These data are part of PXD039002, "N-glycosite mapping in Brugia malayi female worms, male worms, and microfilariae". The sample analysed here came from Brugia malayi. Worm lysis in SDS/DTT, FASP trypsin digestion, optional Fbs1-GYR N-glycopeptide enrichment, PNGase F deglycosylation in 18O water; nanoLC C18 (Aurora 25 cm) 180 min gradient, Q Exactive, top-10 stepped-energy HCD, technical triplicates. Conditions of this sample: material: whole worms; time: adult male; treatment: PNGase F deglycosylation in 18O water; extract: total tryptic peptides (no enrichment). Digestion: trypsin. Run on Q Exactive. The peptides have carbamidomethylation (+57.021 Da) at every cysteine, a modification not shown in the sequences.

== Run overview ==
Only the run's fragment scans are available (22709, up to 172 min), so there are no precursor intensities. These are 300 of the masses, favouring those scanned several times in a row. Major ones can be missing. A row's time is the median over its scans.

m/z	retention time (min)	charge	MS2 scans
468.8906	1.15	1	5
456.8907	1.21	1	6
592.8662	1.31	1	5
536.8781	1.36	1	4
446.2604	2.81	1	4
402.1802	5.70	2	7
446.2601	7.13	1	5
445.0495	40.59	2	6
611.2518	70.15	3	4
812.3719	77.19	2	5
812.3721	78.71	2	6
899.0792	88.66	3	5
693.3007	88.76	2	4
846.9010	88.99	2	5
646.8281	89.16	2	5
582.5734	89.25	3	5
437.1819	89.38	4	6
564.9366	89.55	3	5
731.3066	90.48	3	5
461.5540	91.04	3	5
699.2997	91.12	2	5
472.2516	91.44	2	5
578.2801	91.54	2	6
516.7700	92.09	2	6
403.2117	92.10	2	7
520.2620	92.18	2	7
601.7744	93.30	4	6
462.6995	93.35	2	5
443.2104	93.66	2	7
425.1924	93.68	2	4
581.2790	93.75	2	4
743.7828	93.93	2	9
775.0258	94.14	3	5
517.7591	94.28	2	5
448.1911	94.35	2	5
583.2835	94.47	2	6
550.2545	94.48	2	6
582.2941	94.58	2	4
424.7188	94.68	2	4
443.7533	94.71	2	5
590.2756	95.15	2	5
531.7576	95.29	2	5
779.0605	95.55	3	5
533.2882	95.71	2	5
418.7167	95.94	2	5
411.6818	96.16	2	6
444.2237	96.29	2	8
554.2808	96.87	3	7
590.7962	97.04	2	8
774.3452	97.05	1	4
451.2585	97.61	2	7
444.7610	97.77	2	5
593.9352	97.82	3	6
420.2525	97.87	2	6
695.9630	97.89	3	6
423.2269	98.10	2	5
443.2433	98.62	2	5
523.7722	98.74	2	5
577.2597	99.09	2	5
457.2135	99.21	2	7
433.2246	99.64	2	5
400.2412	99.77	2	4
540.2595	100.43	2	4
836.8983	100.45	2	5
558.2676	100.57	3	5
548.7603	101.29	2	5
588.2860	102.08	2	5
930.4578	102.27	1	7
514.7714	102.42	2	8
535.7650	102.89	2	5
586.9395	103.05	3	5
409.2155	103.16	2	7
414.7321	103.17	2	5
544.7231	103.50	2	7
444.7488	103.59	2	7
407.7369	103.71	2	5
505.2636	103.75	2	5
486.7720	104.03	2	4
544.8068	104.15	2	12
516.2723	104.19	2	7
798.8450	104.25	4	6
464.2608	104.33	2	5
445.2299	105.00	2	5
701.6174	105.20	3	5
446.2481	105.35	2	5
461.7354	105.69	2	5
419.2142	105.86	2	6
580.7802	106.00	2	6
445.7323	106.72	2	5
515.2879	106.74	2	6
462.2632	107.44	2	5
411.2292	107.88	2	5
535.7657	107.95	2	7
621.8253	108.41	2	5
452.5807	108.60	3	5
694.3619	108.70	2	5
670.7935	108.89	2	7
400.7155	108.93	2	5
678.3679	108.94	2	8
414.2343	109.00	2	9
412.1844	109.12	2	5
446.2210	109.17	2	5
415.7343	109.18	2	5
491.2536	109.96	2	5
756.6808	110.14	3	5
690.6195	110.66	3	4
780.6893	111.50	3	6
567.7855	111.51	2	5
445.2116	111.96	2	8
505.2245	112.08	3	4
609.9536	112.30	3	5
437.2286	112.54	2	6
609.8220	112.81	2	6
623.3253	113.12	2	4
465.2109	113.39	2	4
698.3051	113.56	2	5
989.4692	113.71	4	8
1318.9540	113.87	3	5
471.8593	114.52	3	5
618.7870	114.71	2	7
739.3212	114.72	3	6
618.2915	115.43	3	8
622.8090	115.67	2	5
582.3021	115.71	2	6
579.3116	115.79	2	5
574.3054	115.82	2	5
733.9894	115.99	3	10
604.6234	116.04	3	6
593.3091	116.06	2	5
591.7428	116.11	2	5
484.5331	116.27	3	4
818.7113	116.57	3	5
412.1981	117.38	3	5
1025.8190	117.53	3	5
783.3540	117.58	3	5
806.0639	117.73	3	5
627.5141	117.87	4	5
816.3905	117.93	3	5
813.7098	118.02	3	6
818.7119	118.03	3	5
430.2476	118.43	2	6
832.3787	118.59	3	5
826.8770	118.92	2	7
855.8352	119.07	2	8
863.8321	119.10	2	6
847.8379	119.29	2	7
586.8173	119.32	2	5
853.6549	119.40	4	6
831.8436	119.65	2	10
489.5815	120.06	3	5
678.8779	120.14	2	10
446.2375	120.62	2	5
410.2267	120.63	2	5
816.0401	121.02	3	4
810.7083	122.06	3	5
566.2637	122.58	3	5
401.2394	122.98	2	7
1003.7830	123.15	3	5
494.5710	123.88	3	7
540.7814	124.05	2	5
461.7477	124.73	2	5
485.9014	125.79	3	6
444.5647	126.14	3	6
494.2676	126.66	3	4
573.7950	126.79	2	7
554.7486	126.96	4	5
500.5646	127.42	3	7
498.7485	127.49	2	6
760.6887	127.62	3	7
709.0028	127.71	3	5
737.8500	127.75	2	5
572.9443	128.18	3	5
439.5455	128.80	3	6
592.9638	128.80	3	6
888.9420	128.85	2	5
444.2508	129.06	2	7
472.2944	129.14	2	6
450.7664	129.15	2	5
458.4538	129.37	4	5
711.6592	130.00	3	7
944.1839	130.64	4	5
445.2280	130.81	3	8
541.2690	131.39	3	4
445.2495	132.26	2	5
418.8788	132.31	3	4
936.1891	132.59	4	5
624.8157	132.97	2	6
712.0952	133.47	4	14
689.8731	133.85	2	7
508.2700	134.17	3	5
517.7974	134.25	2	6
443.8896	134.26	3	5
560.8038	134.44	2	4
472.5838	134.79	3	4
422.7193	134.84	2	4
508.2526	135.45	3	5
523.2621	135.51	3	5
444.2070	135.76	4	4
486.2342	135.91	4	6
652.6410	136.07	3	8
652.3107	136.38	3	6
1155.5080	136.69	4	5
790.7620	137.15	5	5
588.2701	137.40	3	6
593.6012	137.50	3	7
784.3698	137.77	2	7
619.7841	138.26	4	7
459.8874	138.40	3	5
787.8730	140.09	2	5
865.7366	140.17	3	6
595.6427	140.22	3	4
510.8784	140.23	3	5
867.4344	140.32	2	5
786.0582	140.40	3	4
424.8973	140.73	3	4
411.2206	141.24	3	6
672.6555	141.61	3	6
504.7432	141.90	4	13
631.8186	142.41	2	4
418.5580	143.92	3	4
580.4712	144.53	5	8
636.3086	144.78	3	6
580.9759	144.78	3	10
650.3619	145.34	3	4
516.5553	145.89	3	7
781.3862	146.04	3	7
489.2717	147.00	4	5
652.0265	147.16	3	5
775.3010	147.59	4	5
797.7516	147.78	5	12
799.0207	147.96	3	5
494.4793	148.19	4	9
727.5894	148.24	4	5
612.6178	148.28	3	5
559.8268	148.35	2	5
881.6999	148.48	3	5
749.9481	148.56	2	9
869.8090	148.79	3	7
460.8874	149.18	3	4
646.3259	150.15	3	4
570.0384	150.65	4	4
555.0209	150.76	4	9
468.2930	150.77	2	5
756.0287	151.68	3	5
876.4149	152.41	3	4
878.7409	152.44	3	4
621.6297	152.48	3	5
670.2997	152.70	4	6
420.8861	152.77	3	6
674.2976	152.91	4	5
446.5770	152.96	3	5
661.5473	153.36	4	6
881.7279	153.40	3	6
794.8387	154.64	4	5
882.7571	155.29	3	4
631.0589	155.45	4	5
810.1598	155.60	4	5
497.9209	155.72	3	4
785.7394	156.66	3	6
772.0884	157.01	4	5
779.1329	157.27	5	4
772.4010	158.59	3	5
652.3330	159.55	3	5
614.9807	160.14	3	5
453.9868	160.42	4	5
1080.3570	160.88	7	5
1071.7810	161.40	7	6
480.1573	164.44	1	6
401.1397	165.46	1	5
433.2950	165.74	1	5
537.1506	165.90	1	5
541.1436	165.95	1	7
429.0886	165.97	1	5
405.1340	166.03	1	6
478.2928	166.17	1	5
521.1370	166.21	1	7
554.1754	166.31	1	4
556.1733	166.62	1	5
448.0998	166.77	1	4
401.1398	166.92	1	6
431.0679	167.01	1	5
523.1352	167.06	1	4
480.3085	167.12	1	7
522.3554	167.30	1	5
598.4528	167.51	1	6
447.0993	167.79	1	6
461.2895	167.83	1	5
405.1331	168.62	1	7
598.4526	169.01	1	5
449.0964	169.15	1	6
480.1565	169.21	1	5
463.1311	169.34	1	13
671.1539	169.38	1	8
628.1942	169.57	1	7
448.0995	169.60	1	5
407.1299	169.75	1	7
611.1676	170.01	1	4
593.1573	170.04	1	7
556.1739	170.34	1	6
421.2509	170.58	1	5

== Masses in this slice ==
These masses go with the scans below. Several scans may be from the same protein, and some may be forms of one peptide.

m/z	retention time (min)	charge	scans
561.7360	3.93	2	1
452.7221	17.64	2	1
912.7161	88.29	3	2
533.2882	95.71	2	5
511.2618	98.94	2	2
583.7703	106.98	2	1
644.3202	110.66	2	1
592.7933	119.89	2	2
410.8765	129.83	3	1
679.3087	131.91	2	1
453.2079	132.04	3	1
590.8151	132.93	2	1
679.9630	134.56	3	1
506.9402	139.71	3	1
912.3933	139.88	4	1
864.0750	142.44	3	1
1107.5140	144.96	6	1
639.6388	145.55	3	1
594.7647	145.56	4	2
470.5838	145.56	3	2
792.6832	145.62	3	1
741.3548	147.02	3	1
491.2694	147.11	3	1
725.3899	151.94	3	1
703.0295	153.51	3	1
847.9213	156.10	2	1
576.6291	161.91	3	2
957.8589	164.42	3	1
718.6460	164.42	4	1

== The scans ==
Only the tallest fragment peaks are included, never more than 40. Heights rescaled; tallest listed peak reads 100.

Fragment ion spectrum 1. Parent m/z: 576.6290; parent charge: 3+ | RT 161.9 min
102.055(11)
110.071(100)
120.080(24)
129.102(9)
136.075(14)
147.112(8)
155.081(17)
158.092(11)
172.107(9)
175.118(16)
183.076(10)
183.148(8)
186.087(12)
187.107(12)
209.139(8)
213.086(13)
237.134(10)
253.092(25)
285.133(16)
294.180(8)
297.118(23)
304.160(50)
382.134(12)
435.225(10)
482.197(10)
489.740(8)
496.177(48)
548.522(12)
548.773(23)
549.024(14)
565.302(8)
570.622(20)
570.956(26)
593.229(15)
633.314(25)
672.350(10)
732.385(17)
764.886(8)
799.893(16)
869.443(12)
Ion assignments: 175.12 -> y1 +R, 304.16 -> y2 +E, 633.31 -> y5 +LTD, 732.39 -> y6 +V, 869.44 -> y7 +H, 435.23 -> y7++, 565.30 -> y9++ +LF, 672.35 -> y11++ +DV, 764.89 -> y13++ +NA, 158.09 -> y1-NH3, 183.08 -> b2-NH3, 297.12 -> b3-NH3, 482.20 -> b5-H2O, 489.74 -> b9-H2O++, 172.11 -> a2, 570.62 -> prec-H2O+++, 570.96 -> prec-NH3+++, 186.09 -> internal AN, 209.14 -> internal HV-CO, 237.13 -> internal HV, 285.13 -> internal FH, 102.06 -> imm E, 110.07 -> imm H, 120.08 -> imm F
Candidate sequences:
1. QANADVLFHVLTDER (0.99)
From: alpha,alpha-trehalose-phosphate synthase (UDP-forming) (Bma-tps-2, A0A4E9FGW5)

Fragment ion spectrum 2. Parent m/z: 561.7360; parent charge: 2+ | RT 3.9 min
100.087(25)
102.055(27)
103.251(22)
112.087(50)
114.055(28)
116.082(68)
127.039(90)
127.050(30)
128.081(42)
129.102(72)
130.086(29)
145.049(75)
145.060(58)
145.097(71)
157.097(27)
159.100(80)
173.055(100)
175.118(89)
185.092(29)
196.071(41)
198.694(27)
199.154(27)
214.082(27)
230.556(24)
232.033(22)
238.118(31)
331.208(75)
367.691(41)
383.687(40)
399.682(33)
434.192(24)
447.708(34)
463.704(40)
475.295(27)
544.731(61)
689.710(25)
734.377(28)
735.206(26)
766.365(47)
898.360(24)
Ion assignments: -
Candidate sequences: no reliable match

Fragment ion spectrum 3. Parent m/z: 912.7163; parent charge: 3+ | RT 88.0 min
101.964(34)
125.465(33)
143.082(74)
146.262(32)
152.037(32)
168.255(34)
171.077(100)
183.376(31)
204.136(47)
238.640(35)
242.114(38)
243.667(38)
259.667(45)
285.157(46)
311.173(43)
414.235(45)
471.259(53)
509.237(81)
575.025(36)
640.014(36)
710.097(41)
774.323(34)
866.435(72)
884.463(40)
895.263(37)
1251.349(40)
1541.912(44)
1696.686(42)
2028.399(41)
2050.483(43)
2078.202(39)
Ion assignments: -
Candidate sequences: no peptide assigned

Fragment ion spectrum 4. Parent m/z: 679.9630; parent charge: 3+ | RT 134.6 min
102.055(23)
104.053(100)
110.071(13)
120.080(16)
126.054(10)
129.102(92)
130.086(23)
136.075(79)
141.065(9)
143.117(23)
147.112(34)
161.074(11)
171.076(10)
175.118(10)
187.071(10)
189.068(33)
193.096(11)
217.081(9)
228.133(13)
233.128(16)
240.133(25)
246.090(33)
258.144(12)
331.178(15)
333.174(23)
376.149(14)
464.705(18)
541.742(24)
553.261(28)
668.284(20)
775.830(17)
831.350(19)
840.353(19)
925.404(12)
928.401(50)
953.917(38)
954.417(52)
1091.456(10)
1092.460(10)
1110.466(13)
Ion assignments: 147.11 -> y1 +K, 333.17 -> y3 +GE, 553.26 -> y5 +GY, 668.28 -> y6 +D, 831.35 -> y7 +Y, 928.40 -> y8 +P, 464.71 -> y8++, 1091.46 -> y9 +Y, 775.83 -> y13++, 840.35 -> y14++ +E, 925.40 -> y16++ +GL, 953.92 -> y17++ +G, 189.07 -> b2 +MG, 246.09 -> b3 +G, 1110.47 -> b10, 129.10 -> y1-H2O, 130.09 -> y1-NH3, 258.14 -> y2-H2O, 1092.46 -> b10-H2O, 161.07 -> a2, 187.07 -> internal GE, 217.08 -> internal ES, 228.13 -> internal GGL, 376.15 -> internal DYP, 102.06 -> imm E, 104.05 -> imm M, 136.08 -> imm Y, 954.42 -> y17++ M+1
Candidate sequences:
1. MGGLESEKDYPYDGYGEK (0.99)
From: Uncharacterized protein (Bm1575, A0A4E9G181)

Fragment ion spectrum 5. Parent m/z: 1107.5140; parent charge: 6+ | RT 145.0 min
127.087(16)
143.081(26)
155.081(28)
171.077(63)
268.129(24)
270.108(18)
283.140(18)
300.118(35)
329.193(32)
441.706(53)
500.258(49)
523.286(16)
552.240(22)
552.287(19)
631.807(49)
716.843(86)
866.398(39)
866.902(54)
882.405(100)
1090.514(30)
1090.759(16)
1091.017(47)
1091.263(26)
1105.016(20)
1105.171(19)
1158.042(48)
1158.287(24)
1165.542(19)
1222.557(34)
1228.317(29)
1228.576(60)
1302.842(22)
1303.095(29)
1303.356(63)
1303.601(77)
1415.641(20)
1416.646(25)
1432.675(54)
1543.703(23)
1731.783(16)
Ion assignments: -
Candidate sequences: unidentified

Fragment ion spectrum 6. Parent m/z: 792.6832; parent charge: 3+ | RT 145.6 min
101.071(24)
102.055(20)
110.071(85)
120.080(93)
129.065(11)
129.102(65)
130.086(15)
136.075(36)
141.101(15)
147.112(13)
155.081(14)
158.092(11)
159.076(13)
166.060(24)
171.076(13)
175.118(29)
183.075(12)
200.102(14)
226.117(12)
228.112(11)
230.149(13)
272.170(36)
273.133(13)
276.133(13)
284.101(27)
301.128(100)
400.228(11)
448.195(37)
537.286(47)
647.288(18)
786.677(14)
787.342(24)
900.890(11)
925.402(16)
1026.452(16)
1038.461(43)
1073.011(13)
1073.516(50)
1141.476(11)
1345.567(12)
Ion assignments: 175.12 -> y1 +R, 272.17 -> y2 +P, 400.23 -> y3 +Q, 537.29 -> y4 +H, 925.40 -> y8, 1026.45 -> y9 +T, 1141.48 -> y10 +D, 1345.57 -> y12 +GF, 900.89 -> y17++, 1038.46 -> y19++ +FQ, 301.13 -> b2 +YH, 448.20 -> b3 +F, 647.29 -> b5 +QA, 158.09 -> y1-NH3, 273.13 -> a2, 786.68 -> prec-H2O+++, 129.07 -> internal AG, 159.08 -> internal TG, 200.10 -> internal QA, 226.12 -> internal QP, 276.13 -> internal FQ, 101.07 -> imm Q, 102.06 -> imm E, 110.07 -> imm H, 120.08 -> imm F, 136.08 -> imm Y
Candidate sequences:
1. YHFQAAQNAGFDTGSEDHQPR (0.99)
From: Bm2287 (bma-tiar-2, A0A0H5S701)

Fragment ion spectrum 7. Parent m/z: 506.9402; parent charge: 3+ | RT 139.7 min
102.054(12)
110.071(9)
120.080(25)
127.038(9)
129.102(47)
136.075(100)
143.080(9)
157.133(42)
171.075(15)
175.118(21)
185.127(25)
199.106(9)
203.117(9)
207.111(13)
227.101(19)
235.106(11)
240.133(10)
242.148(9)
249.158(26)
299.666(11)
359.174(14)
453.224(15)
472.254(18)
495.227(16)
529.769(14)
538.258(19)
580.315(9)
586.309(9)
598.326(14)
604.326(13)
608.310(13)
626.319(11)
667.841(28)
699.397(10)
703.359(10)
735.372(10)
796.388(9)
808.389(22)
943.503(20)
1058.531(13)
Ion assignments: 604.33 -> y5, 943.50 -> y8 +PEI, 472.25 -> y8++, 1058.53 -> y9 +D, 529.77 -> y9++, 586.31 -> y10++ +I, 667.84 -> y11++ +Y, 703.36 -> y12++ +A, 185.13 -> b2 +LA, 129.10 -> y1-H2O, 699.40 -> y6-H2O, 157.13 -> a2, 199.11 -> internal PE-CO, 207.11 -> internal AY-CO, 227.10 -> internal PE, 235.11 -> internal AY, 102.05 -> imm E, 136.08 -> imm Y
Candidate sequences:
1. LAYIDPEIAEKEK (0.99)
From: Stress-induced-phosphoprotein 1 (bma-sti-1, A0A0J9Y4X1)

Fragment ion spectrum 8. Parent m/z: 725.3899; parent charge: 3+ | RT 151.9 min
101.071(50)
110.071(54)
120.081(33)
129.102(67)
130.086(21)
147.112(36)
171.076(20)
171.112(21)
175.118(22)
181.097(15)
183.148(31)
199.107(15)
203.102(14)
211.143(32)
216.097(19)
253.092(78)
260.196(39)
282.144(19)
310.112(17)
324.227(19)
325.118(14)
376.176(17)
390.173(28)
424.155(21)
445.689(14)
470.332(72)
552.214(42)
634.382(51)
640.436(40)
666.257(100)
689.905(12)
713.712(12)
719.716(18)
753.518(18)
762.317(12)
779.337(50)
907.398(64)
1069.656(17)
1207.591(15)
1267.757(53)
Ion assignments: 147.11 -> y1 +K, 260.20 -> y2 +L, 470.33 -> y4 +PL, 640.44 -> y6 +GL, 753.52 -> y7 +L, 1069.66 -> y10 +TNT, 1267.76 -> y12 +PT, 634.38 -> y12++, 253.09 -> b2 +DH, 310.11 -> b3 +G, 424.16 -> b4 +N, 552.21 -> b5 +Q, 666.26 -> b6 +N, 779.34 -> b7 +I, 390.17 -> b7++, 907.40 -> b8 +Q, 129.10 -> y1-H2O, 130.09 -> y1-NH3, 689.91 -> y13-NH3++, 325.12 -> b6-NH3++, 762.32 -> b7-NH3, 445.69 -> b8-NH3++, 719.72 -> prec-NH3+++, 171.11 -> internal LG, 181.10 -> internal PT-H2O, 183.15 -> internal LP-CO, 199.11 -> internal PT, 203.10 -> internal TT, 211.14 -> internal LP, 216.10 -> internal TN, 324.23 -> internal LPL, 101.07 -> imm Q, 110.07 -> imm H
Candidate sequences:
1. DHGNQNIQPTTNTLGLPLLK (0.99)
From: alpha,alpha-trehalose-phosphate synthase (UDP-forming) (Bma-tps-2, A0A4E9FGW5)

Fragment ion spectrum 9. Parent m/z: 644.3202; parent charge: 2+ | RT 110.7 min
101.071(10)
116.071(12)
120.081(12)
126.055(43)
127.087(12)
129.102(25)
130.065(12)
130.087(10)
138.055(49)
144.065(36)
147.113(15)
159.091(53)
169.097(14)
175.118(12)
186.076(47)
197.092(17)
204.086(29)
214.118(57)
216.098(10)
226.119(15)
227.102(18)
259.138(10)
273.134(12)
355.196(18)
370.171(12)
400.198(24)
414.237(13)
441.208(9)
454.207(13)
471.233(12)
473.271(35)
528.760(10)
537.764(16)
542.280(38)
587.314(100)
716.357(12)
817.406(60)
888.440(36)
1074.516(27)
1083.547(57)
Ion assignments: 147.11 -> y1 +K, 587.31 -> y6, 716.36 -> y7 +E, 817.41 -> y8 +T, 888.44 -> y9 +A, 1074.52 -> y10 +W, 537.76 -> y10++, 214.12 -> b2 +VN, 400.20 -> b3 +W, 471.23 -> b4 +A, 129.10 -> y1-H2O, 130.09 -> y1-NH3, 528.76 -> y10-H2O++, 197.09 -> b2-NH3, 454.21 -> b4-NH3, 216.10 -> internal SQ, 227.10 -> internal EP, 370.17 -> internal PGSQ, 441.21 -> internal PGSQA, 101.07 -> imm Q, 159.09 -> imm W
Candidate sequences:
1. VNWATEPGSQAK (0.99)
From: Bm2287 (bma-tiar-2, A0A0H5S701)

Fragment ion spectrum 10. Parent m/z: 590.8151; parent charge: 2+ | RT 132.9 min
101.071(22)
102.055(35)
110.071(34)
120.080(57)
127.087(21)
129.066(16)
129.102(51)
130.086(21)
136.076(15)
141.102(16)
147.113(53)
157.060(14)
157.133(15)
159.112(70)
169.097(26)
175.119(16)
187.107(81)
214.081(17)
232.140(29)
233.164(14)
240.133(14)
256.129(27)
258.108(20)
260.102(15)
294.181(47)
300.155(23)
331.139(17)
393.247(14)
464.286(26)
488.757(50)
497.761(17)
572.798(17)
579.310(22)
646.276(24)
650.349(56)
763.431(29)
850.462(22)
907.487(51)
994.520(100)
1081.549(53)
Ion assignments: 147.11 -> y1 +K, 294.18 -> y2 +F, 393.25 -> y3 +V, 464.29 -> y4 +A, 579.31 -> y5 +D, 650.35 -> y6 +A, 763.43 -> y7 +L, 850.46 -> y8 +S, 907.49 -> y9 +G, 994.52 -> y10 +S, 497.76 -> y10++, 1081.55 -> y11 +S, 187.11 -> b2 +VS, 129.10 -> y1-H2O, 130.09 -> y1-NH3, 488.76 -> y10-H2O++, 169.10 -> b2-H2O, 256.13 -> b3-H2O, 159.11 -> a2, 258.11 -> internal ADA, 300.16 -> internal LAD, 120.08 -> imm F
Candidate sequences:
1. VSSGSLADAVFK (0.99)
From: thioredoxin-disulfide reductase (NADPH) (bma-trxr-1, A0A1I9G0T9)

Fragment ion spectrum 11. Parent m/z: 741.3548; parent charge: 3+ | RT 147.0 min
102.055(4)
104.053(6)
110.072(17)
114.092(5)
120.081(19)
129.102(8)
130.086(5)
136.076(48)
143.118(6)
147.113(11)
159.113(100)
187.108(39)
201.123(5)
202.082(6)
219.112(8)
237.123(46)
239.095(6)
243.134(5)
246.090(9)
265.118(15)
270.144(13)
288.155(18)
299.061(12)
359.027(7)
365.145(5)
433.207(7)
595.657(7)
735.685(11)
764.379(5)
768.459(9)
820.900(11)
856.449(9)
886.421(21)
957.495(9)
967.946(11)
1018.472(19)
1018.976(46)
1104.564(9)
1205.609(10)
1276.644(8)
Ion assignments: 147.11 -> y1 +K, 856.45 -> y8, 957.50 -> y9 +T, 1104.56 -> y10 +F, 1205.61 -> y11 +T, 1276.64 -> y12 +A, 820.90 -> y15++ +NSY, 886.42 -> y16++ +M, 967.95 -> y17++ +Y, 1018.47 -> y18++ +T, 187.11 -> b2 +SV, 288.16 -> b3 +T, 129.10 -> y1-H2O, 130.09 -> y1-NH3, 270.14 -> b3-H2O, 433.21 -> b4-H2O, 159.11 -> a2, 735.69 -> prec-NH3+++, 201.12 -> internal VT, 202.08 -> internal NS, 237.12 -> internal TY-CO, 243.13 -> internal EL, 246.09 -> internal MN, 265.12 -> internal TY, 365.15 -> internal NSY, 102.06 -> imm E, 104.05 -> imm M, 110.07 -> imm H, 120.08 -> imm F, 136.08 -> imm Y, 1018.98 -> y18++ M+1
Candidate sequences:
1. SVTYMNSYATFTGSHELSVK (0.99)
From: thioredoxin-disulfide reductase (NADPH) (bma-trxr-1, A0A1I9G0T9)

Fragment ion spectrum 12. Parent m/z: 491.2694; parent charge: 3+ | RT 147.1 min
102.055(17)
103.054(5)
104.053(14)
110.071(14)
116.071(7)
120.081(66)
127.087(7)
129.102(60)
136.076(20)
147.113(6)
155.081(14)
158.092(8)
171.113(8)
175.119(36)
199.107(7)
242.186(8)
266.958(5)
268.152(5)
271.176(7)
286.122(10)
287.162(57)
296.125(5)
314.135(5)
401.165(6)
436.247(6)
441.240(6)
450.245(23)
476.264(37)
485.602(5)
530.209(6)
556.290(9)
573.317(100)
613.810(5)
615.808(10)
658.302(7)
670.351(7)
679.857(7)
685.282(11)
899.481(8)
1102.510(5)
Ion assignments: 175.12 -> y1 +R, 476.26 -> y4 +GMI, 573.32 -> y5 +P, 287.16 -> y5++, 1102.51 -> y10, 615.81 -> y11++ +K, 679.86 -> y12++ +K, 242.19 -> b2 +LK, 899.48 -> b8, 450.25 -> b8++, 158.09 -> y1-NH3, 271.18 -> y2-NH3, 556.29 -> y5-NH3, 441.24 -> b8-H2O++, 127.09 -> internal PG-CO, 155.08 -> internal PG, 171.11 -> internal PT-CO, 199.11 -> internal PT, 286.12 -> internal PGM, 296.13 -> internal PTD-H2O, 314.14 -> internal PTD, 401.17 -> internal PTDS, 530.21 -> internal PTDSE, 102.06 -> imm E, 104.05 -> imm M
Candidate sequences:
1. LKKPTDSEPGMIR (0.99)
From: thioredoxin-disulfide reductase (NADPH) (bma-trxr-1, A0A1I9G0T9)

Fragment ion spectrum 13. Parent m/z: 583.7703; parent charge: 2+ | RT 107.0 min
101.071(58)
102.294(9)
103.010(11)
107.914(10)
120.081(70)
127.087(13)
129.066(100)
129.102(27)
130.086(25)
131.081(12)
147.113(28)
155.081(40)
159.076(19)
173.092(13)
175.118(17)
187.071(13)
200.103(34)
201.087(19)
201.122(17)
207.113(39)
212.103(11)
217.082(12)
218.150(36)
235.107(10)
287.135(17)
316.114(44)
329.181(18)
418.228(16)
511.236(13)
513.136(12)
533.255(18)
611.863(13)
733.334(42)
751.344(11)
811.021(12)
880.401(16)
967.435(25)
Ion assignments: 147.11 -> y1 +K, 218.15 -> y2 +A, 418.23 -> y4 +AE, 533.26 -> y5 +D, 733.33 -> y7 +AE, 880.40 -> y8 +F, 967.44 -> y9 +S, 129.07 -> b2 +GA, 200.10 -> b3 +A, 287.14 -> b4 +S, 129.10 -> y1-H2O, 130.09 -> y1-NH3, 201.12 -> y2-NH3, 329.18 -> y3-H2O, 101.07 -> a2, 131.08 -> internal AS-CO, 159.08 -> internal AS, 173.09 -> internal AE-CO, 187.07 -> internal DA, 201.09 -> internal AE, 207.11 -> internal SF-CO, 235.11 -> internal SF, 316.11 -> internal AED, 120.08 -> imm F
Candidate sequences:
1. GAASFAEDAEAK (0.99)
From: Bm12853 (Bm12853, A0A0I9N7W9)

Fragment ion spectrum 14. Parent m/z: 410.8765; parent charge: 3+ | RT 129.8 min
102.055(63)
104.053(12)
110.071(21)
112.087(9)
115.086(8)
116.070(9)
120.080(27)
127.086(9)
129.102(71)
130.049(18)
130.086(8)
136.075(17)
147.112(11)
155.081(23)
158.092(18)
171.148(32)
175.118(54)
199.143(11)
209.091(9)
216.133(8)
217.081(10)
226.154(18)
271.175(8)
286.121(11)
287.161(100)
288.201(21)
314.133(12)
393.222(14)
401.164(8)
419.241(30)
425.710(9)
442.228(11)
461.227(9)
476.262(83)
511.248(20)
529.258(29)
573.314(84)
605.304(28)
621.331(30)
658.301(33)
Compared with scan 12, this peptide measures about 241.18 Da lighter. Recurring here: scan 12's y1, y4, y5 and y5++. Moved by the same mass: that scan's b8 to 658.30 (b6 here).
Ion assignments: 175.12 -> y1 +R, 288.20 -> y2 +I, 419.24 -> y3 +M, 476.26 -> y4 +G, 573.31 -> y5 +P, 287.16 -> y5++, 226.15 -> b2 +KP, 442.23 -> b4 +TD, 529.26 -> b5 +S, 658.30 -> b6 +E, 158.09 -> y1-NH3, 271.18 -> y2-NH3, 511.25 -> b5-H2O, 127.09 -> internal PG-CO, 155.08 -> internal PG, 217.08 -> internal TD, 286.12 -> internal PGM, 314.13 -> internal PTD, 401.16 -> internal PTDS, 102.06 -> imm E, 104.05 -> imm M, 112.09 -> imm R-NH3
Candidate sequences:
1. KPTDSEPGMIR (0.99)
From: thioredoxin-disulfide reductase (NADPH) (bma-trxr-1, A0A1I9G0T9)

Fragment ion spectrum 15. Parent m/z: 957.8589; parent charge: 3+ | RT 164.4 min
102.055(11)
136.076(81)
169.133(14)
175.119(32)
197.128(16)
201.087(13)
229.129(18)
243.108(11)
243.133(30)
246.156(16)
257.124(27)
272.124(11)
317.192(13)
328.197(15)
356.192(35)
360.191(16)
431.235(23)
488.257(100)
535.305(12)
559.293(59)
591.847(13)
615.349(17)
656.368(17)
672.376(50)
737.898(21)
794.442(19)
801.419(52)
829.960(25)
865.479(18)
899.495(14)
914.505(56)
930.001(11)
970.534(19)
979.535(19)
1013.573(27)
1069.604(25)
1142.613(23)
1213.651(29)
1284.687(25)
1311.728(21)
Ion assignments: 175.12 -> y1 +R, 246.16 -> y2 +A, 317.19 -> y3 +A, 431.24 -> y4 +N, 488.26 -> y5 +G, 559.29 -> y6 +A, 672.38 -> y7 +L, 801.42 -> y8 +E, 914.51 -> y9 +L, 1013.57 -> y10 +V, 1142.61 -> y11 +E, 1213.65 -> y12 +A, 1284.69 -> y13 +A, 356.19 -> b5, 899.50 -> b10, 970.53 -> b11 +A, 1069.60 -> b12 +V, 1311.73 -> b14 +LE, 229.13 -> y2-NH3, 328.20 -> a5, 169.13 -> internal PV-CO, 197.13 -> internal PV, 201.09 -> internal AE, 243.11 -> internal AGN, 243.13 -> internal LE, 257.12 -> internal NAA, 272.12 -> internal AAE, 360.19 -> internal PVY, 615.35 -> internal PVYLAA, 102.06 -> imm E, 136.08 -> imm Y
Candidate sequences:
1. VGAGAPVYLAAVLEYLAAEVLELAGNAAR (0.99)
From: Histone H2A (Bm9762, A0A4E9FLE5)

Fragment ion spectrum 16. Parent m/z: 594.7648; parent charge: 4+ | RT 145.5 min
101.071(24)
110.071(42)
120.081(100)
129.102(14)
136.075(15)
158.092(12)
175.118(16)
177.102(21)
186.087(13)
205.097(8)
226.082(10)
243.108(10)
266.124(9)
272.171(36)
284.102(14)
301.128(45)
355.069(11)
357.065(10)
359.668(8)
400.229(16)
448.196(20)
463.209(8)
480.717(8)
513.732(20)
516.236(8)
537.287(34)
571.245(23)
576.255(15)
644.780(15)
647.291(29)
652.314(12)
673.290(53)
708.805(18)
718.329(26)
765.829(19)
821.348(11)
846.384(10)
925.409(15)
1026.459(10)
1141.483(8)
The same neutral mass as scan 6, in a different charge state and at about the same time. Shared peaks include that scan's b5, y1, y2, y3, y4, y8, y9 and y10.
Ion assignments: 175.12 -> y1 +R, 272.17 -> y2 +P, 400.23 -> y3 +Q, 537.29 -> y4 +H, 652.31 -> y5 +D, 925.41 -> y8 +GSE, 463.21 -> y8++, 1026.46 -> y9 +T, 513.73 -> y9++, 1141.48 -> y10 +D, 571.25 -> y10++, 644.78 -> y11++ +F, 673.29 -> y12++ +G, 708.81 -> y13++ +A, 765.83 -> y14++ +N, 301.13 -> b2 +YH, 448.20 -> b3 +F, 576.26 -> b4 +Q, 647.29 -> b5 +A, 718.33 -> b6 +A, 359.67 -> b6++, 846.38 -> b7 +Q, 480.72 -> b8++ +N, 516.24 -> b9++ +A, 158.09 -> y1-NH3, 821.35 -> y15-NH3++, 177.10 -> internal GF-CO, 186.09 -> internal NA, 205.10 -> internal GF, 243.11 -> internal QN, 266.12 -> internal HQ, 101.07 -> imm Q, 110.07 -> imm H, 120.08 -> imm F, 136.08 -> imm Y
Candidate sequences:
1. YHFQAAQNAGFDTGSEDHQPR (0.99)
From: Bm2287 (bma-tiar-2, A0A0H5S701)

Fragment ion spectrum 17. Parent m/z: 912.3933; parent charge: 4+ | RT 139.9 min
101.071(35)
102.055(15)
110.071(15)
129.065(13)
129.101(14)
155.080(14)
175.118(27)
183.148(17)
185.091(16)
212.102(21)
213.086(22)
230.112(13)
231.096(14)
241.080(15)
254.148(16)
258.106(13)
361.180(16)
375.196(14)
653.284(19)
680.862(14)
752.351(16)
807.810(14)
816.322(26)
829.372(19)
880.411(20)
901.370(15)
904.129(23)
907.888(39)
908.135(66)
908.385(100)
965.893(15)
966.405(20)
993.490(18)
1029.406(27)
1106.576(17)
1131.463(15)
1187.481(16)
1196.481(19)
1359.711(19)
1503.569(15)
Ion assignments: 175.12 -> y1 +R, 375.20 -> y3 +AE, 829.37 -> y7, 1187.48 -> y10 +NED, 1503.57 -> y13 +SND, 816.32 -> y14++ +Q, 901.37 -> y16++ +AV, 965.89 -> y17++ +E, 1131.46 -> y20++ +TTE, 258.11 -> b2 +QE, 807.81 -> y14-NH3++, 241.08 -> b2-NH3, 1029.41 -> b9-NH3, 101.07 -> a1, 230.11 -> a2, 907.89 -> prec-H2O++++, 908.14 -> prec-NH3++++, 212.10 -> internal NP, 213.09 -> internal ET-H2O, 231.10 -> internal ET, 102.06 -> imm E, 110.07 -> imm H, 908.39 -> prec-NH3++++ M+1
Candidate sequences:
1. QESTNDKENPLETTEEAVQSNDNEDETSHAER (0.90)
From: eIF-4F 25 kDa subunit (bma-ife-3, A0A0K0J301)

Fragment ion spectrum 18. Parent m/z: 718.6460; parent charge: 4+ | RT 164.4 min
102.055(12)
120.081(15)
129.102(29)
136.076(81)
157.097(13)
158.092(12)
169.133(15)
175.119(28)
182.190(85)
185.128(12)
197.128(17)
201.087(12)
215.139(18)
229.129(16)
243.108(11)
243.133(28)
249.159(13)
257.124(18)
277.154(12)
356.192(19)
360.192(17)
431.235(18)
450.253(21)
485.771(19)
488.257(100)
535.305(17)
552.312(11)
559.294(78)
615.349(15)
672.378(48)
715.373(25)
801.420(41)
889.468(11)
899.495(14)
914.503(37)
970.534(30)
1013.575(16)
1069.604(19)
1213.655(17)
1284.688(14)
Same neutral mass as scan 15, at another charge and at about the same time. Recurring here: that scan's y5, y6, y7, y8, y9, y10, y12 and y13.
Ion assignments: 175.12 -> y1 +R, 431.24 -> y4 +NAA, 488.26 -> y5 +G, 559.29 -> y6 +A, 672.38 -> y7 +L, 801.42 -> y8 +E, 914.50 -> y9 +L, 1013.58 -> y10 +V, 1213.66 -> y12 +AE, 1284.69 -> y13 +A, 157.10 -> b2 +VG, 356.19 -> b5 +AGA, 552.31 -> b7 +PV, 715.37 -> b8 +Y, 899.50 -> b10 +LA, 970.53 -> b11 +A, 1069.60 -> b12 +V, 158.09 -> y1-NH3, 229.13 -> y2-NH3, 129.10 -> a2, 169.13 -> internal PV-CO, 185.13 -> internal LA, 197.13 -> internal PV, 201.09 -> internal AE, 215.14 -> internal LE-CO, 243.11 -> internal AGN, 243.13 -> internal LE, 249.16 -> internal YL-CO, 257.12 -> internal NAA, 277.15 -> internal YL, 360.19 -> internal PVY, 615.35 -> internal PVYLAA, 102.06 -> imm E, 136.08 -> imm Y
Candidate sequences:
1. VGAGAPVYLAAVLEYLAAEVLELAGNAAR (0.99)
From: Histone H2A (Bm9762, A0A4E9FLE5)

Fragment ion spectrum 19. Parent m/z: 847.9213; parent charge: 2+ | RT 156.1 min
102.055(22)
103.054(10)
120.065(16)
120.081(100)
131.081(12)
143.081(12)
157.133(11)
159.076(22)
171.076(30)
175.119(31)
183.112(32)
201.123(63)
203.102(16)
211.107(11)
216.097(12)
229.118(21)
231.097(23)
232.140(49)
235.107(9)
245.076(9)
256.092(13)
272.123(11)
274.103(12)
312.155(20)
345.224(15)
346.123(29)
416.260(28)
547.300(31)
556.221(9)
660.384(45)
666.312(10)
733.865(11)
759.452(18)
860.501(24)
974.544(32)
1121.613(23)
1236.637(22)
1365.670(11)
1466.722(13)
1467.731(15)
Ion assignments: 175.12 -> y1 +R, 232.14 -> y2 +G, 345.22 -> y3 +I, 416.26 -> y4 +A, 547.30 -> y5 +M, 660.38 -> y6 +L, 759.45 -> y7 +V, 860.50 -> y8 +T, 974.54 -> y9 +N, 1121.61 -> y10 +F, 1236.64 -> y11 +D, 1365.67 -> y12 +E, 1466.72 -> y13 +T, 733.87 -> y13++, 229.12 -> b2 +EV, 211.11 -> b2-H2O, 312.16 -> b3-H2O, 556.22 -> b5-H2O, 102.06 -> a1, 201.12 -> a2, 203.10 -> internal TE-CO, 216.10 -> internal NT, 231.10 -> internal TE, 245.08 -> internal ED, 346.12 -> internal TED, 120.08 -> imm F, 1467.73 -> y13 M+1
Candidate sequences:
1. EVTEDFNTVLMAIGR (0.99)
From: thioredoxin-disulfide reductase (NADPH) (bma-trxr-1, A0A1I9G0T9)

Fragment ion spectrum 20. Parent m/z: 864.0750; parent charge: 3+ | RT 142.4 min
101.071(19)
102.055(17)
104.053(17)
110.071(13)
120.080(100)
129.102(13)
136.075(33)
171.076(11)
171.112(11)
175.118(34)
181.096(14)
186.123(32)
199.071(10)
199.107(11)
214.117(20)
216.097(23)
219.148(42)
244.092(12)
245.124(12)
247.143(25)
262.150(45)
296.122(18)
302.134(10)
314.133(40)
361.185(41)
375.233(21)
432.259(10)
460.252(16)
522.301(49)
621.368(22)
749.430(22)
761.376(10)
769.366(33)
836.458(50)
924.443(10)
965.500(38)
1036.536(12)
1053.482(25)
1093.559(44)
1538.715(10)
Ion assignments: 175.12 -> y1 +R, 262.15 -> y2 +S, 375.23 -> y3 +I, 522.30 -> y4 +F, 621.37 -> y5 +V, 749.43 -> y6 +Q, 836.46 -> y7 +S, 965.50 -> y8 +E, 1036.54 -> y9 +A, 1093.56 -> y10 +G, 769.37 -> y14++, 247.14 -> b2 +FV, 361.19 -> b3 +N, 460.25 -> b4 +V, 761.38 -> b7 +SDV, 924.44 -> b8 +Y, 1053.48 -> b9 +E, 245.12 -> y2-NH3, 219.15 -> a2, 432.26 -> a4, 171.11 -> internal PT-CO, 181.10 -> internal PT-H2O, 186.12 -> internal VN-CO, 199.11 -> internal PT, 214.12 -> internal VN, 216.10 -> internal SQ, 296.12 -> internal PTD-H2O, 302.13 -> internal VSD, 314.13 -> internal PTD, 101.07 -> imm Q, 102.06 -> imm E, 104.05 -> imm M, 120.08 -> imm F, 136.08 -> imm Y
Candidate sequences:
1. FVNVSDVYEPTDMGAESQVFISR (0.99)
From: Rab GDP dissociation inhibitor (bma-gdi-1, A0A0H5S9N2)

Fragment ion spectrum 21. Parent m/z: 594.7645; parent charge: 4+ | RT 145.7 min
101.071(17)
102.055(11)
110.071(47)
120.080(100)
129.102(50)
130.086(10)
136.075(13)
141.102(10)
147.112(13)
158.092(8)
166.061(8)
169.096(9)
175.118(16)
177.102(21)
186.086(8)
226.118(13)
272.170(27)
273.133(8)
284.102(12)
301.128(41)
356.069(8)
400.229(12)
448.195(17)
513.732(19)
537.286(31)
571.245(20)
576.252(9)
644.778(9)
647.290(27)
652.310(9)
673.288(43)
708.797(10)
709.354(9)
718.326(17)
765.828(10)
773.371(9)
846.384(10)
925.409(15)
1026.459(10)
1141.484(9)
The same neutral mass as scan 6, in a different charge state and at about the same time. The peaks in common include scan 6's b5, y1, y2, y3, y4, y8, y9 and y10.
Ion assignments: 175.12 -> y1 +R, 272.17 -> y2 +P, 400.23 -> y3 +Q, 537.29 -> y4 +H, 652.31 -> y5 +D, 925.41 -> y8 +GSE, 1026.46 -> y9 +T, 513.73 -> y9++, 1141.48 -> y10 +D, 571.25 -> y10++, 644.78 -> y11++ +F, 673.29 -> y12++ +G, 765.83 -> y14++ +NA, 301.13 -> b2 +YH, 448.20 -> b3 +F, 576.25 -> b4 +Q, 647.29 -> b5 +A, 718.33 -> b6 +A, 846.38 -> b7 +Q, 158.09 -> y1-NH3, 273.13 -> a2, 186.09 -> internal NA, 226.12 -> internal QP, 101.07 -> imm Q, 102.06 -> imm E, 110.07 -> imm H, 120.08 -> imm F, 136.08 -> imm Y
Candidate sequences:
1. YHFQAAQNAGFDTGSEDHQPR (0.99)
From: Bm2287 (bma-tiar-2, A0A0H5S701)

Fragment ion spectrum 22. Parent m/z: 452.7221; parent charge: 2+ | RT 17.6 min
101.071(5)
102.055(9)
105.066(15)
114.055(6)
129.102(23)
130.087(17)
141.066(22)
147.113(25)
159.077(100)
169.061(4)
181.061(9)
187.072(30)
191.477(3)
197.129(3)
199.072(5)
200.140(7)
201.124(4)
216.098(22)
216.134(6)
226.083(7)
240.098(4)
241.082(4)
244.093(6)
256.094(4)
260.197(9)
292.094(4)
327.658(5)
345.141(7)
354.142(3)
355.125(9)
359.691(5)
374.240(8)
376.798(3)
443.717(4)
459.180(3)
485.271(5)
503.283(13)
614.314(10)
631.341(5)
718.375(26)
Ion assignments: 147.11 -> y1 +K, 260.20 -> y2 +L, 374.24 -> y3 +N, 503.28 -> y4 +E, 631.34 -> y5 +Q, 718.38 -> y6 +S, 359.69 -> y6++, 187.07 -> b2 +DA, 129.10 -> y1-H2O, 130.09 -> y1-NH3, 485.27 -> y4-H2O, 614.31 -> y5-NH3, 169.06 -> b2-H2O, 256.09 -> b3-H2O, 159.08 -> a2, 443.72 -> prec-H2O++, 216.10 -> internal SQ, 226.08 -> internal EN-H2O, 244.09 -> internal EN, 345.14 -> internal SQE, 101.07 -> imm Q, 102.06 -> imm E
Candidate sequences:
1. DASQENLK (0.99)
From: Bm4431 (Bma-dhs-2.5, A0A0H5S4H6)

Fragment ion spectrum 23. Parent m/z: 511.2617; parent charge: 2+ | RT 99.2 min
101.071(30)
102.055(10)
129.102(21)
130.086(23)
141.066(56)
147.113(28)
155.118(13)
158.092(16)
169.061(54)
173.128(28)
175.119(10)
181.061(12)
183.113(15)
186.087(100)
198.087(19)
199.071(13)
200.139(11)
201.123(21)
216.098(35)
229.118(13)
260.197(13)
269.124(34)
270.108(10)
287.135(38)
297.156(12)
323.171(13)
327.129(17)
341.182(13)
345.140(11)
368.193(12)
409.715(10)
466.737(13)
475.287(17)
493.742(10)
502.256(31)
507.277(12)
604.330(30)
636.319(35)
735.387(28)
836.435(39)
Ion assignments: 147.11 -> y1 +K, 735.39 -> y7, 836.44 -> y8 +T, 186.09 -> b2 +NA, 287.14 -> b3 +T, 129.10 -> y1-H2O, 130.09 -> y1-NH3, 409.72 -> y8-H2O++, 169.06 -> b2-NH3, 269.12 -> b3-H2O, 270.11 -> b3-NH3, 158.09 -> a2, 502.26 -> prec-H2O++, 102.06 -> imm E
Candidate sequences:
1. NATITETSGK (0.65)
2. something else (0.35)
From: B-related factor 1 (bma-brf-1, A0A0H5S6E0), if the peptide is right

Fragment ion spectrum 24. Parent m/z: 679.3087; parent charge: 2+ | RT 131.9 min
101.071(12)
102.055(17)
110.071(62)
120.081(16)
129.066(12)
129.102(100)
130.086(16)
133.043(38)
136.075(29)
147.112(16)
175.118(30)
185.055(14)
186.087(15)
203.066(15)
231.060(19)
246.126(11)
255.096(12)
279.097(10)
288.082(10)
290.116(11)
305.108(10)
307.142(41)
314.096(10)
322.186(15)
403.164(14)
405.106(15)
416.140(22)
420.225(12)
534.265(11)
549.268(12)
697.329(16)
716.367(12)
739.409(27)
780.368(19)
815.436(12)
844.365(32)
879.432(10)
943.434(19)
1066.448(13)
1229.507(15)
Ion assignments: 147.11 -> y1 +K, 307.14 -> y2 +C, 420.23 -> y3 +L, 549.27 -> y4 +E, 1066.45 -> y8, 1229.51 -> y9 +Y, 129.10 -> y1-H2O, 130.09 -> y1-NH3, 290.12 -> y2-NH3, 403.16 -> internal ECI, 405.11 -> internal DEC, 102.06 -> imm E, 133.04 -> imm C(cam), 136.08 -> imm Y
Candidate sequences:
1. KYDECIELCK (0.99)
From: Stress-induced-phosphoprotein 1 (bma-sti-1, A0A0J9Y4X1)
Likely interfering peptide: DDGQVM[+15.9949]VM[+15.9949]EFR, charge 2, m/z 679.79; its peaks: 175.12 -> y1, 231.06 -> b2, 288.08 -> b3, 322.19 -> y2, 416.14 -> b4, 697.33 -> y5, 844.37 -> y6, 943.43 -> y7

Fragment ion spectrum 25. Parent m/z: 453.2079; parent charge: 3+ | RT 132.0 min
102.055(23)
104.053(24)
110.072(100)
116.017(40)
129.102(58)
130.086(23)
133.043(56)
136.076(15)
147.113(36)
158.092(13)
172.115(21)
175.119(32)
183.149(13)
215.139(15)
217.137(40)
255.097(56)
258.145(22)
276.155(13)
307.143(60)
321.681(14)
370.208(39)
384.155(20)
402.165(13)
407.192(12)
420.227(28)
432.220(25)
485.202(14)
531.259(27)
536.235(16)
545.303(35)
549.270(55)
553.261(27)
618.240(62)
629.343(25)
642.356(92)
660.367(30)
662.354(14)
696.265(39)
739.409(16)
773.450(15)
Same neutral mass as scan 24, in a different charge state and at about the same time. Recurring here: scan 24's y1, y2, y3 and y4.
Ion assignments: 147.11 -> y1 +K, 307.14 -> y2 +C, 420.23 -> y3 +L, 549.27 -> y4 +E, 662.35 -> y5 +I, 407.19 -> b3 +KYD, 536.24 -> b4 +E, 696.27 -> b5 +C, 129.10 -> y1-H2O, 130.09 -> y1-NH3, 531.26 -> y4-H2O, 102.06 -> imm E, 133.04 -> imm C(cam), 136.08 -> imm Y
Candidate sequences:
1. KYDECIELCK (0.99)
From: Stress-induced-phosphoprotein 1 (bma-sti-1, A0A0J9Y4X1)

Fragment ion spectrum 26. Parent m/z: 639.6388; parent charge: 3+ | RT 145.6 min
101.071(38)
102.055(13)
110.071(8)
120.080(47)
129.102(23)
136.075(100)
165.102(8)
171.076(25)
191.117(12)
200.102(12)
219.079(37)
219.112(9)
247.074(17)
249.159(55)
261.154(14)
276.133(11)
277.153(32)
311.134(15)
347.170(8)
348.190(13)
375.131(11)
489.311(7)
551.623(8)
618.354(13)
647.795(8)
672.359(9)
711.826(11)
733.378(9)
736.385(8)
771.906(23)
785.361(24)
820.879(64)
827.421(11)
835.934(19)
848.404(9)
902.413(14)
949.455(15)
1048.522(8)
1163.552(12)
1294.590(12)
Ion assignments: 489.31 -> y4, 618.35 -> y5 +E, 733.38 -> y6 +D, 848.40 -> y7 +D, 949.46 -> y8 +T, 1048.52 -> y9 +V, 1163.55 -> y10 +D, 1294.59 -> y11 +M, 647.80 -> y11++, 711.83 -> y12++ +Q, 785.36 -> y13++ +F, 820.88 -> y14++ +A, 902.41 -> y15++ +Y, 277.15 -> b2 +LY, 348.19 -> b3 +A, 129.10 -> y1-H2O, 249.16 -> a2, 191.12 -> internal AF-CO, 219.08 -> internal MD-CO, 219.11 -> internal AF, 247.07 -> internal MD, 276.13 -> internal FQ, 347.17 -> internal AFQ, 375.13 -> internal QMD, 101.07 -> imm Q, 102.06 -> imm E, 120.08 -> imm F, 136.08 -> imm Y
Candidate sequences:
1. LYAFQMDVTDDESVRK (0.99)
From: Bm4431 (Bma-dhs-2.5, A0A0H5S4H6)

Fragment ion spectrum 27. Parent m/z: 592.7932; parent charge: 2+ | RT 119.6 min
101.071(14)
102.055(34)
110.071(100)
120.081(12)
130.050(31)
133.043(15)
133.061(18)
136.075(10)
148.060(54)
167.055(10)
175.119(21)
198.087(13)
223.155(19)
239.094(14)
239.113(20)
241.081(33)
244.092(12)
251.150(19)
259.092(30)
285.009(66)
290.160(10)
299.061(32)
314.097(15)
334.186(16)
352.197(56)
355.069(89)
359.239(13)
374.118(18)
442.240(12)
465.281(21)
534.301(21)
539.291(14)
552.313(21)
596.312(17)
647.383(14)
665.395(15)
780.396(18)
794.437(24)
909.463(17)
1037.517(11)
Ion assignments: 148.06 -> y1 +E, 352.20 -> b3 +ITH, 465.28 -> b4 +L, 552.31 -> b5 +S, 665.40 -> b6 +L, 794.44 -> b7 +E, 909.46 -> b8 +D, 1037.52 -> b9 +Q, 130.05 -> y1-H2O, 259.09 -> y2-NH3, 374.12 -> y3-NH3, 334.19 -> b3-H2O, 534.30 -> b5-H2O, 647.38 -> b6-H2O, 223.16 -> internal HL-CO, 239.11 -> internal TH, 244.09 -> internal DQ, 251.15 -> internal HL, 101.07 -> imm Q, 102.06 -> imm E, 110.07 -> imm H
Candidate sequences:
1. ITHLSLEDQE (0.99)
From: Rab GDP dissociation inhibitor (bma-gdi-1, A0A0H5S9N2)

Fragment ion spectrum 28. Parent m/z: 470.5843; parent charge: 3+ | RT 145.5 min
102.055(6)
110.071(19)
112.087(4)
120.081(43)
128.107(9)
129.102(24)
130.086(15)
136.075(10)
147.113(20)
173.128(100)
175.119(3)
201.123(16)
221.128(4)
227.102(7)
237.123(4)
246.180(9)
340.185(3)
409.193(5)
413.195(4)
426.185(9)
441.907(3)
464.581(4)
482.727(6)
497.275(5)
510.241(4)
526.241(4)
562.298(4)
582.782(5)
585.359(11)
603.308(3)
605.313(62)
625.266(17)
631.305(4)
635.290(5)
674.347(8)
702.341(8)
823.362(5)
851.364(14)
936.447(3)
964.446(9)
Ion assignments: 147.11 -> y1 +K, 246.18 -> y2 +V, 585.36 -> y5 +PEI, 497.28 -> y8++ +HRD, 605.31 -> y10++ +SE, 201.12 -> b2 +SL, 413.20 -> b7++, 526.24 -> b9++ +PE, 582.78 -> b10++ +I, 129.10 -> y1-H2O, 130.09 -> y1-NH3, 173.13 -> a2, 464.58 -> prec-H2O+++, 227.10 -> internal PE, 340.19 -> internal PEI, 409.19 -> internal HRD, 510.24 -> internal SEHR, 102.06 -> imm E, 110.07 -> imm H, 112.09 -> imm R-NH3
Candidate sequences:
1. SLSEHRDPEIVK (0.99)
From: Stress-induced-phosphoprotein 1 (bma-sti-1, A0A0J9Y4X1)

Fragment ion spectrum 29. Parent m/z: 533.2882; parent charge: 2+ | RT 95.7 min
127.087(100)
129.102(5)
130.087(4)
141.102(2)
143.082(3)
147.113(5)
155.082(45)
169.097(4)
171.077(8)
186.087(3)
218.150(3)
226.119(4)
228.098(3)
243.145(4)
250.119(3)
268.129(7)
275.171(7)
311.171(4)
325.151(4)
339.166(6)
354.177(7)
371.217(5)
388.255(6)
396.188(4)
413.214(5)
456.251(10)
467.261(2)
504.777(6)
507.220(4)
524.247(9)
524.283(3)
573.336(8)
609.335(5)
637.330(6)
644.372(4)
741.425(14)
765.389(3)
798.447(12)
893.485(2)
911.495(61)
Ion assignments: 147.11 -> y1 +K, 218.15 -> y2 +A, 275.17 -> y3 +G, 911.50 -> y10, 456.25 -> y10++, 504.78 -> y11++ +P, 155.08 -> b2 +GP, 129.10 -> y1-H2O, 130.09 -> y1-NH3, 893.49 -> y10-H2O, 127.09 -> a2, 524.28 -> prec-H2O++, 186.09 -> internal GQ, 524.25 -> internal PPGQSG
Candidate sequences:
1. GPIGPPGQSGAK (0.90)
From: Collagen protein 99, putative (Bma-col-99, A0A4E9EVA7)

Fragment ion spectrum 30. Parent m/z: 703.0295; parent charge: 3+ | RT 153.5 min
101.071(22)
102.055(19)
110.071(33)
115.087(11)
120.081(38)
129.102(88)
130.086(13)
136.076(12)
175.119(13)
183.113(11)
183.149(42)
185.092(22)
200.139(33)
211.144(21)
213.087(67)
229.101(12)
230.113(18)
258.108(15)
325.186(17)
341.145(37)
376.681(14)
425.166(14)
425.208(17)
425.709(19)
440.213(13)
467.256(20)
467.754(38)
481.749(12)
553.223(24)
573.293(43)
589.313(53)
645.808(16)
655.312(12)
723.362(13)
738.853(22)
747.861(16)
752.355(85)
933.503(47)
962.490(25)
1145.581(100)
Ion assignments: 723.36 -> y6, 933.50 -> y8 +PL, 467.26 -> y8++, 1145.58 -> y10 +PD, 573.29 -> y10++, 200.14 -> b2 +AK, 752.36 -> b7, 376.68 -> b7++, 425.21 -> b8++ +P, 962.49 -> b9 +L, 481.75 -> b9++, 129.10 -> y1-H2O, 130.09 -> y1-NH3, 183.11 -> b2-NH3, 183.15 -> internal PL-CO, 185.09 -> internal PD-CO, 211.14 -> internal PL, 213.09 -> internal PD, 325.19 -> internal PLN, 341.15 -> internal PDQ, 425.17 -> internal PDPD, 440.21 -> internal DPLN, 553.22 -> internal PDPDQ, 101.07 -> imm Q, 120.08 -> imm F
Candidate sequences:
1. AKPDPDQPLPDPLNDFTVK (0.90)
From: non-specific serine/threonine protein kinase (Bma-akt-1, A0A4E9FQ43)

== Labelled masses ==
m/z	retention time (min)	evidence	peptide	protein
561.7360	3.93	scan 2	unknown	-
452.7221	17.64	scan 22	DASQENLK	Bma-dhs-2.5
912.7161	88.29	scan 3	unknown	-
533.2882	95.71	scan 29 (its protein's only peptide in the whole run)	GPIGPPGQSGAK	Bma-col-99 (rests on one peptide)
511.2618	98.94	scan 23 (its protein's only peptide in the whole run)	NATITETSGK (uncertain)	bma-brf-1, if the peptide is right (rests on one peptide)
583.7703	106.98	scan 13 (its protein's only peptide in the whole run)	GAASFAEDAEAK	Bm12853 (A0A0I9N7W9) (rests on one peptide)
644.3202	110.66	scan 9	VNWATEPGSQAK	bma-tiar-2
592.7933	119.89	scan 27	ITHLSLEDQE	bma-gdi-1
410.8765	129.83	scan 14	KPTDSEPGMIR	bma-trxr-1
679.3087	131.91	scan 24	KYDECIELCK	bma-sti-1
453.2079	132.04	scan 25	KYDECIELCK	bma-sti-1
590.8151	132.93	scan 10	VSSGSLADAVFK	bma-trxr-1
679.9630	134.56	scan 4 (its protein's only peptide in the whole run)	MGGLESEKDYPYDGYGEK	Uncharacterized protein (A0A4E9G181) (rests on one peptide)
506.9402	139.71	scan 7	LAYIDPEIAEKEK	bma-sti-1
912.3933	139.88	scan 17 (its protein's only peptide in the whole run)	QESTNDKENPLETTEEAVQSNDNEDETSHAER	bma-ife-3 (rests on one peptide)
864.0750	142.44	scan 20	FVNVSDVYEPTDMGAESQVFISR	bma-gdi-1
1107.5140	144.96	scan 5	unknown	-
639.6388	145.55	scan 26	LYAFQMDVTDDESVRK	Bma-dhs-2.5
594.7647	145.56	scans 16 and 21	YHFQAAQNAGFDTGSEDHQPR	bma-tiar-2
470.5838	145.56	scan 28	SLSEHRDPEIVK	bma-sti-1
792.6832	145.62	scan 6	YHFQAAQNAGFDTGSEDHQPR	bma-tiar-2
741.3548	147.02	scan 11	SVTYMNSYATFTGSHELSVK	bma-trxr-1
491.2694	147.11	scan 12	LKKPTDSEPGMIR	bma-trxr-1
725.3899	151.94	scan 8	DHGNQNIQPTTNTLGLPLLK	Bma-tps-2
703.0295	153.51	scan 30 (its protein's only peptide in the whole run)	AKPDPDQPLPDPLNDFTVK	Bma-akt-1 (rests on one peptide)
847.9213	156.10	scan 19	EVTEDFNTVLMAIGR	bma-trxr-1
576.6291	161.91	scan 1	QANADVLFHVLTDER	Bma-tps-2
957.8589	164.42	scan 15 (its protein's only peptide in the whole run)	VGAGAPVYLAAVLEYLAAEVLELAGNAAR	Histone H2A (A0A4E9FLE5) (rests on one peptide)
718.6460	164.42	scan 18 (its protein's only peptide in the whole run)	VGAGAPVYLAAVLEYLAAEVLELAGNAAR	Histone H2A (A0A4E9FLE5) (rests on one peptide)

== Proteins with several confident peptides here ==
- Scans 1 and 8: 2 peptides of alpha,alpha-trehalose-phosphate synthase (UDP-forming) (Bma-tps-2, A0A4E9FGW5). These scans cover residues 349-383 of its 1276 residues.
- Scans 6, 9, 16 and 21: 2 peptides of Bm2287 (bma-tiar-2, A0A0H5S701). These scans cover residues 87-107 and 177-188 of its 454 residues.
- Scans 7, 24, 25 and 28: 3 peptides of Stress-induced-phosphoprotein 1 (bma-sti-1, A0A0J9Y4X1). These scans cover residues 53-62, 105-116 and 131-143 of its 319 residues.
- Scans 10, 11, 12, 14 and 19: 5 peptides of thioredoxin-disulfide reductase (NADPH) (bma-trxr-1, A0A1I9G0T9). These scans cover residues 123-134, 334-353, 468-480 and 493-507 of its 713 residues.
- Scans 20 and 27: 2 peptides of Rab GDP dissociation inhibitor (bma-gdi-1, A0A0H5S9N2). These scans cover residues 381-403 and 435-444 of its 444 residues.
- Scans 22 and 26: 2 peptides of Bm4431 (Bma-dhs-2.5, A0A0H5S4H6). These scans cover residues 84-99 and 335-342 of its 346 residues.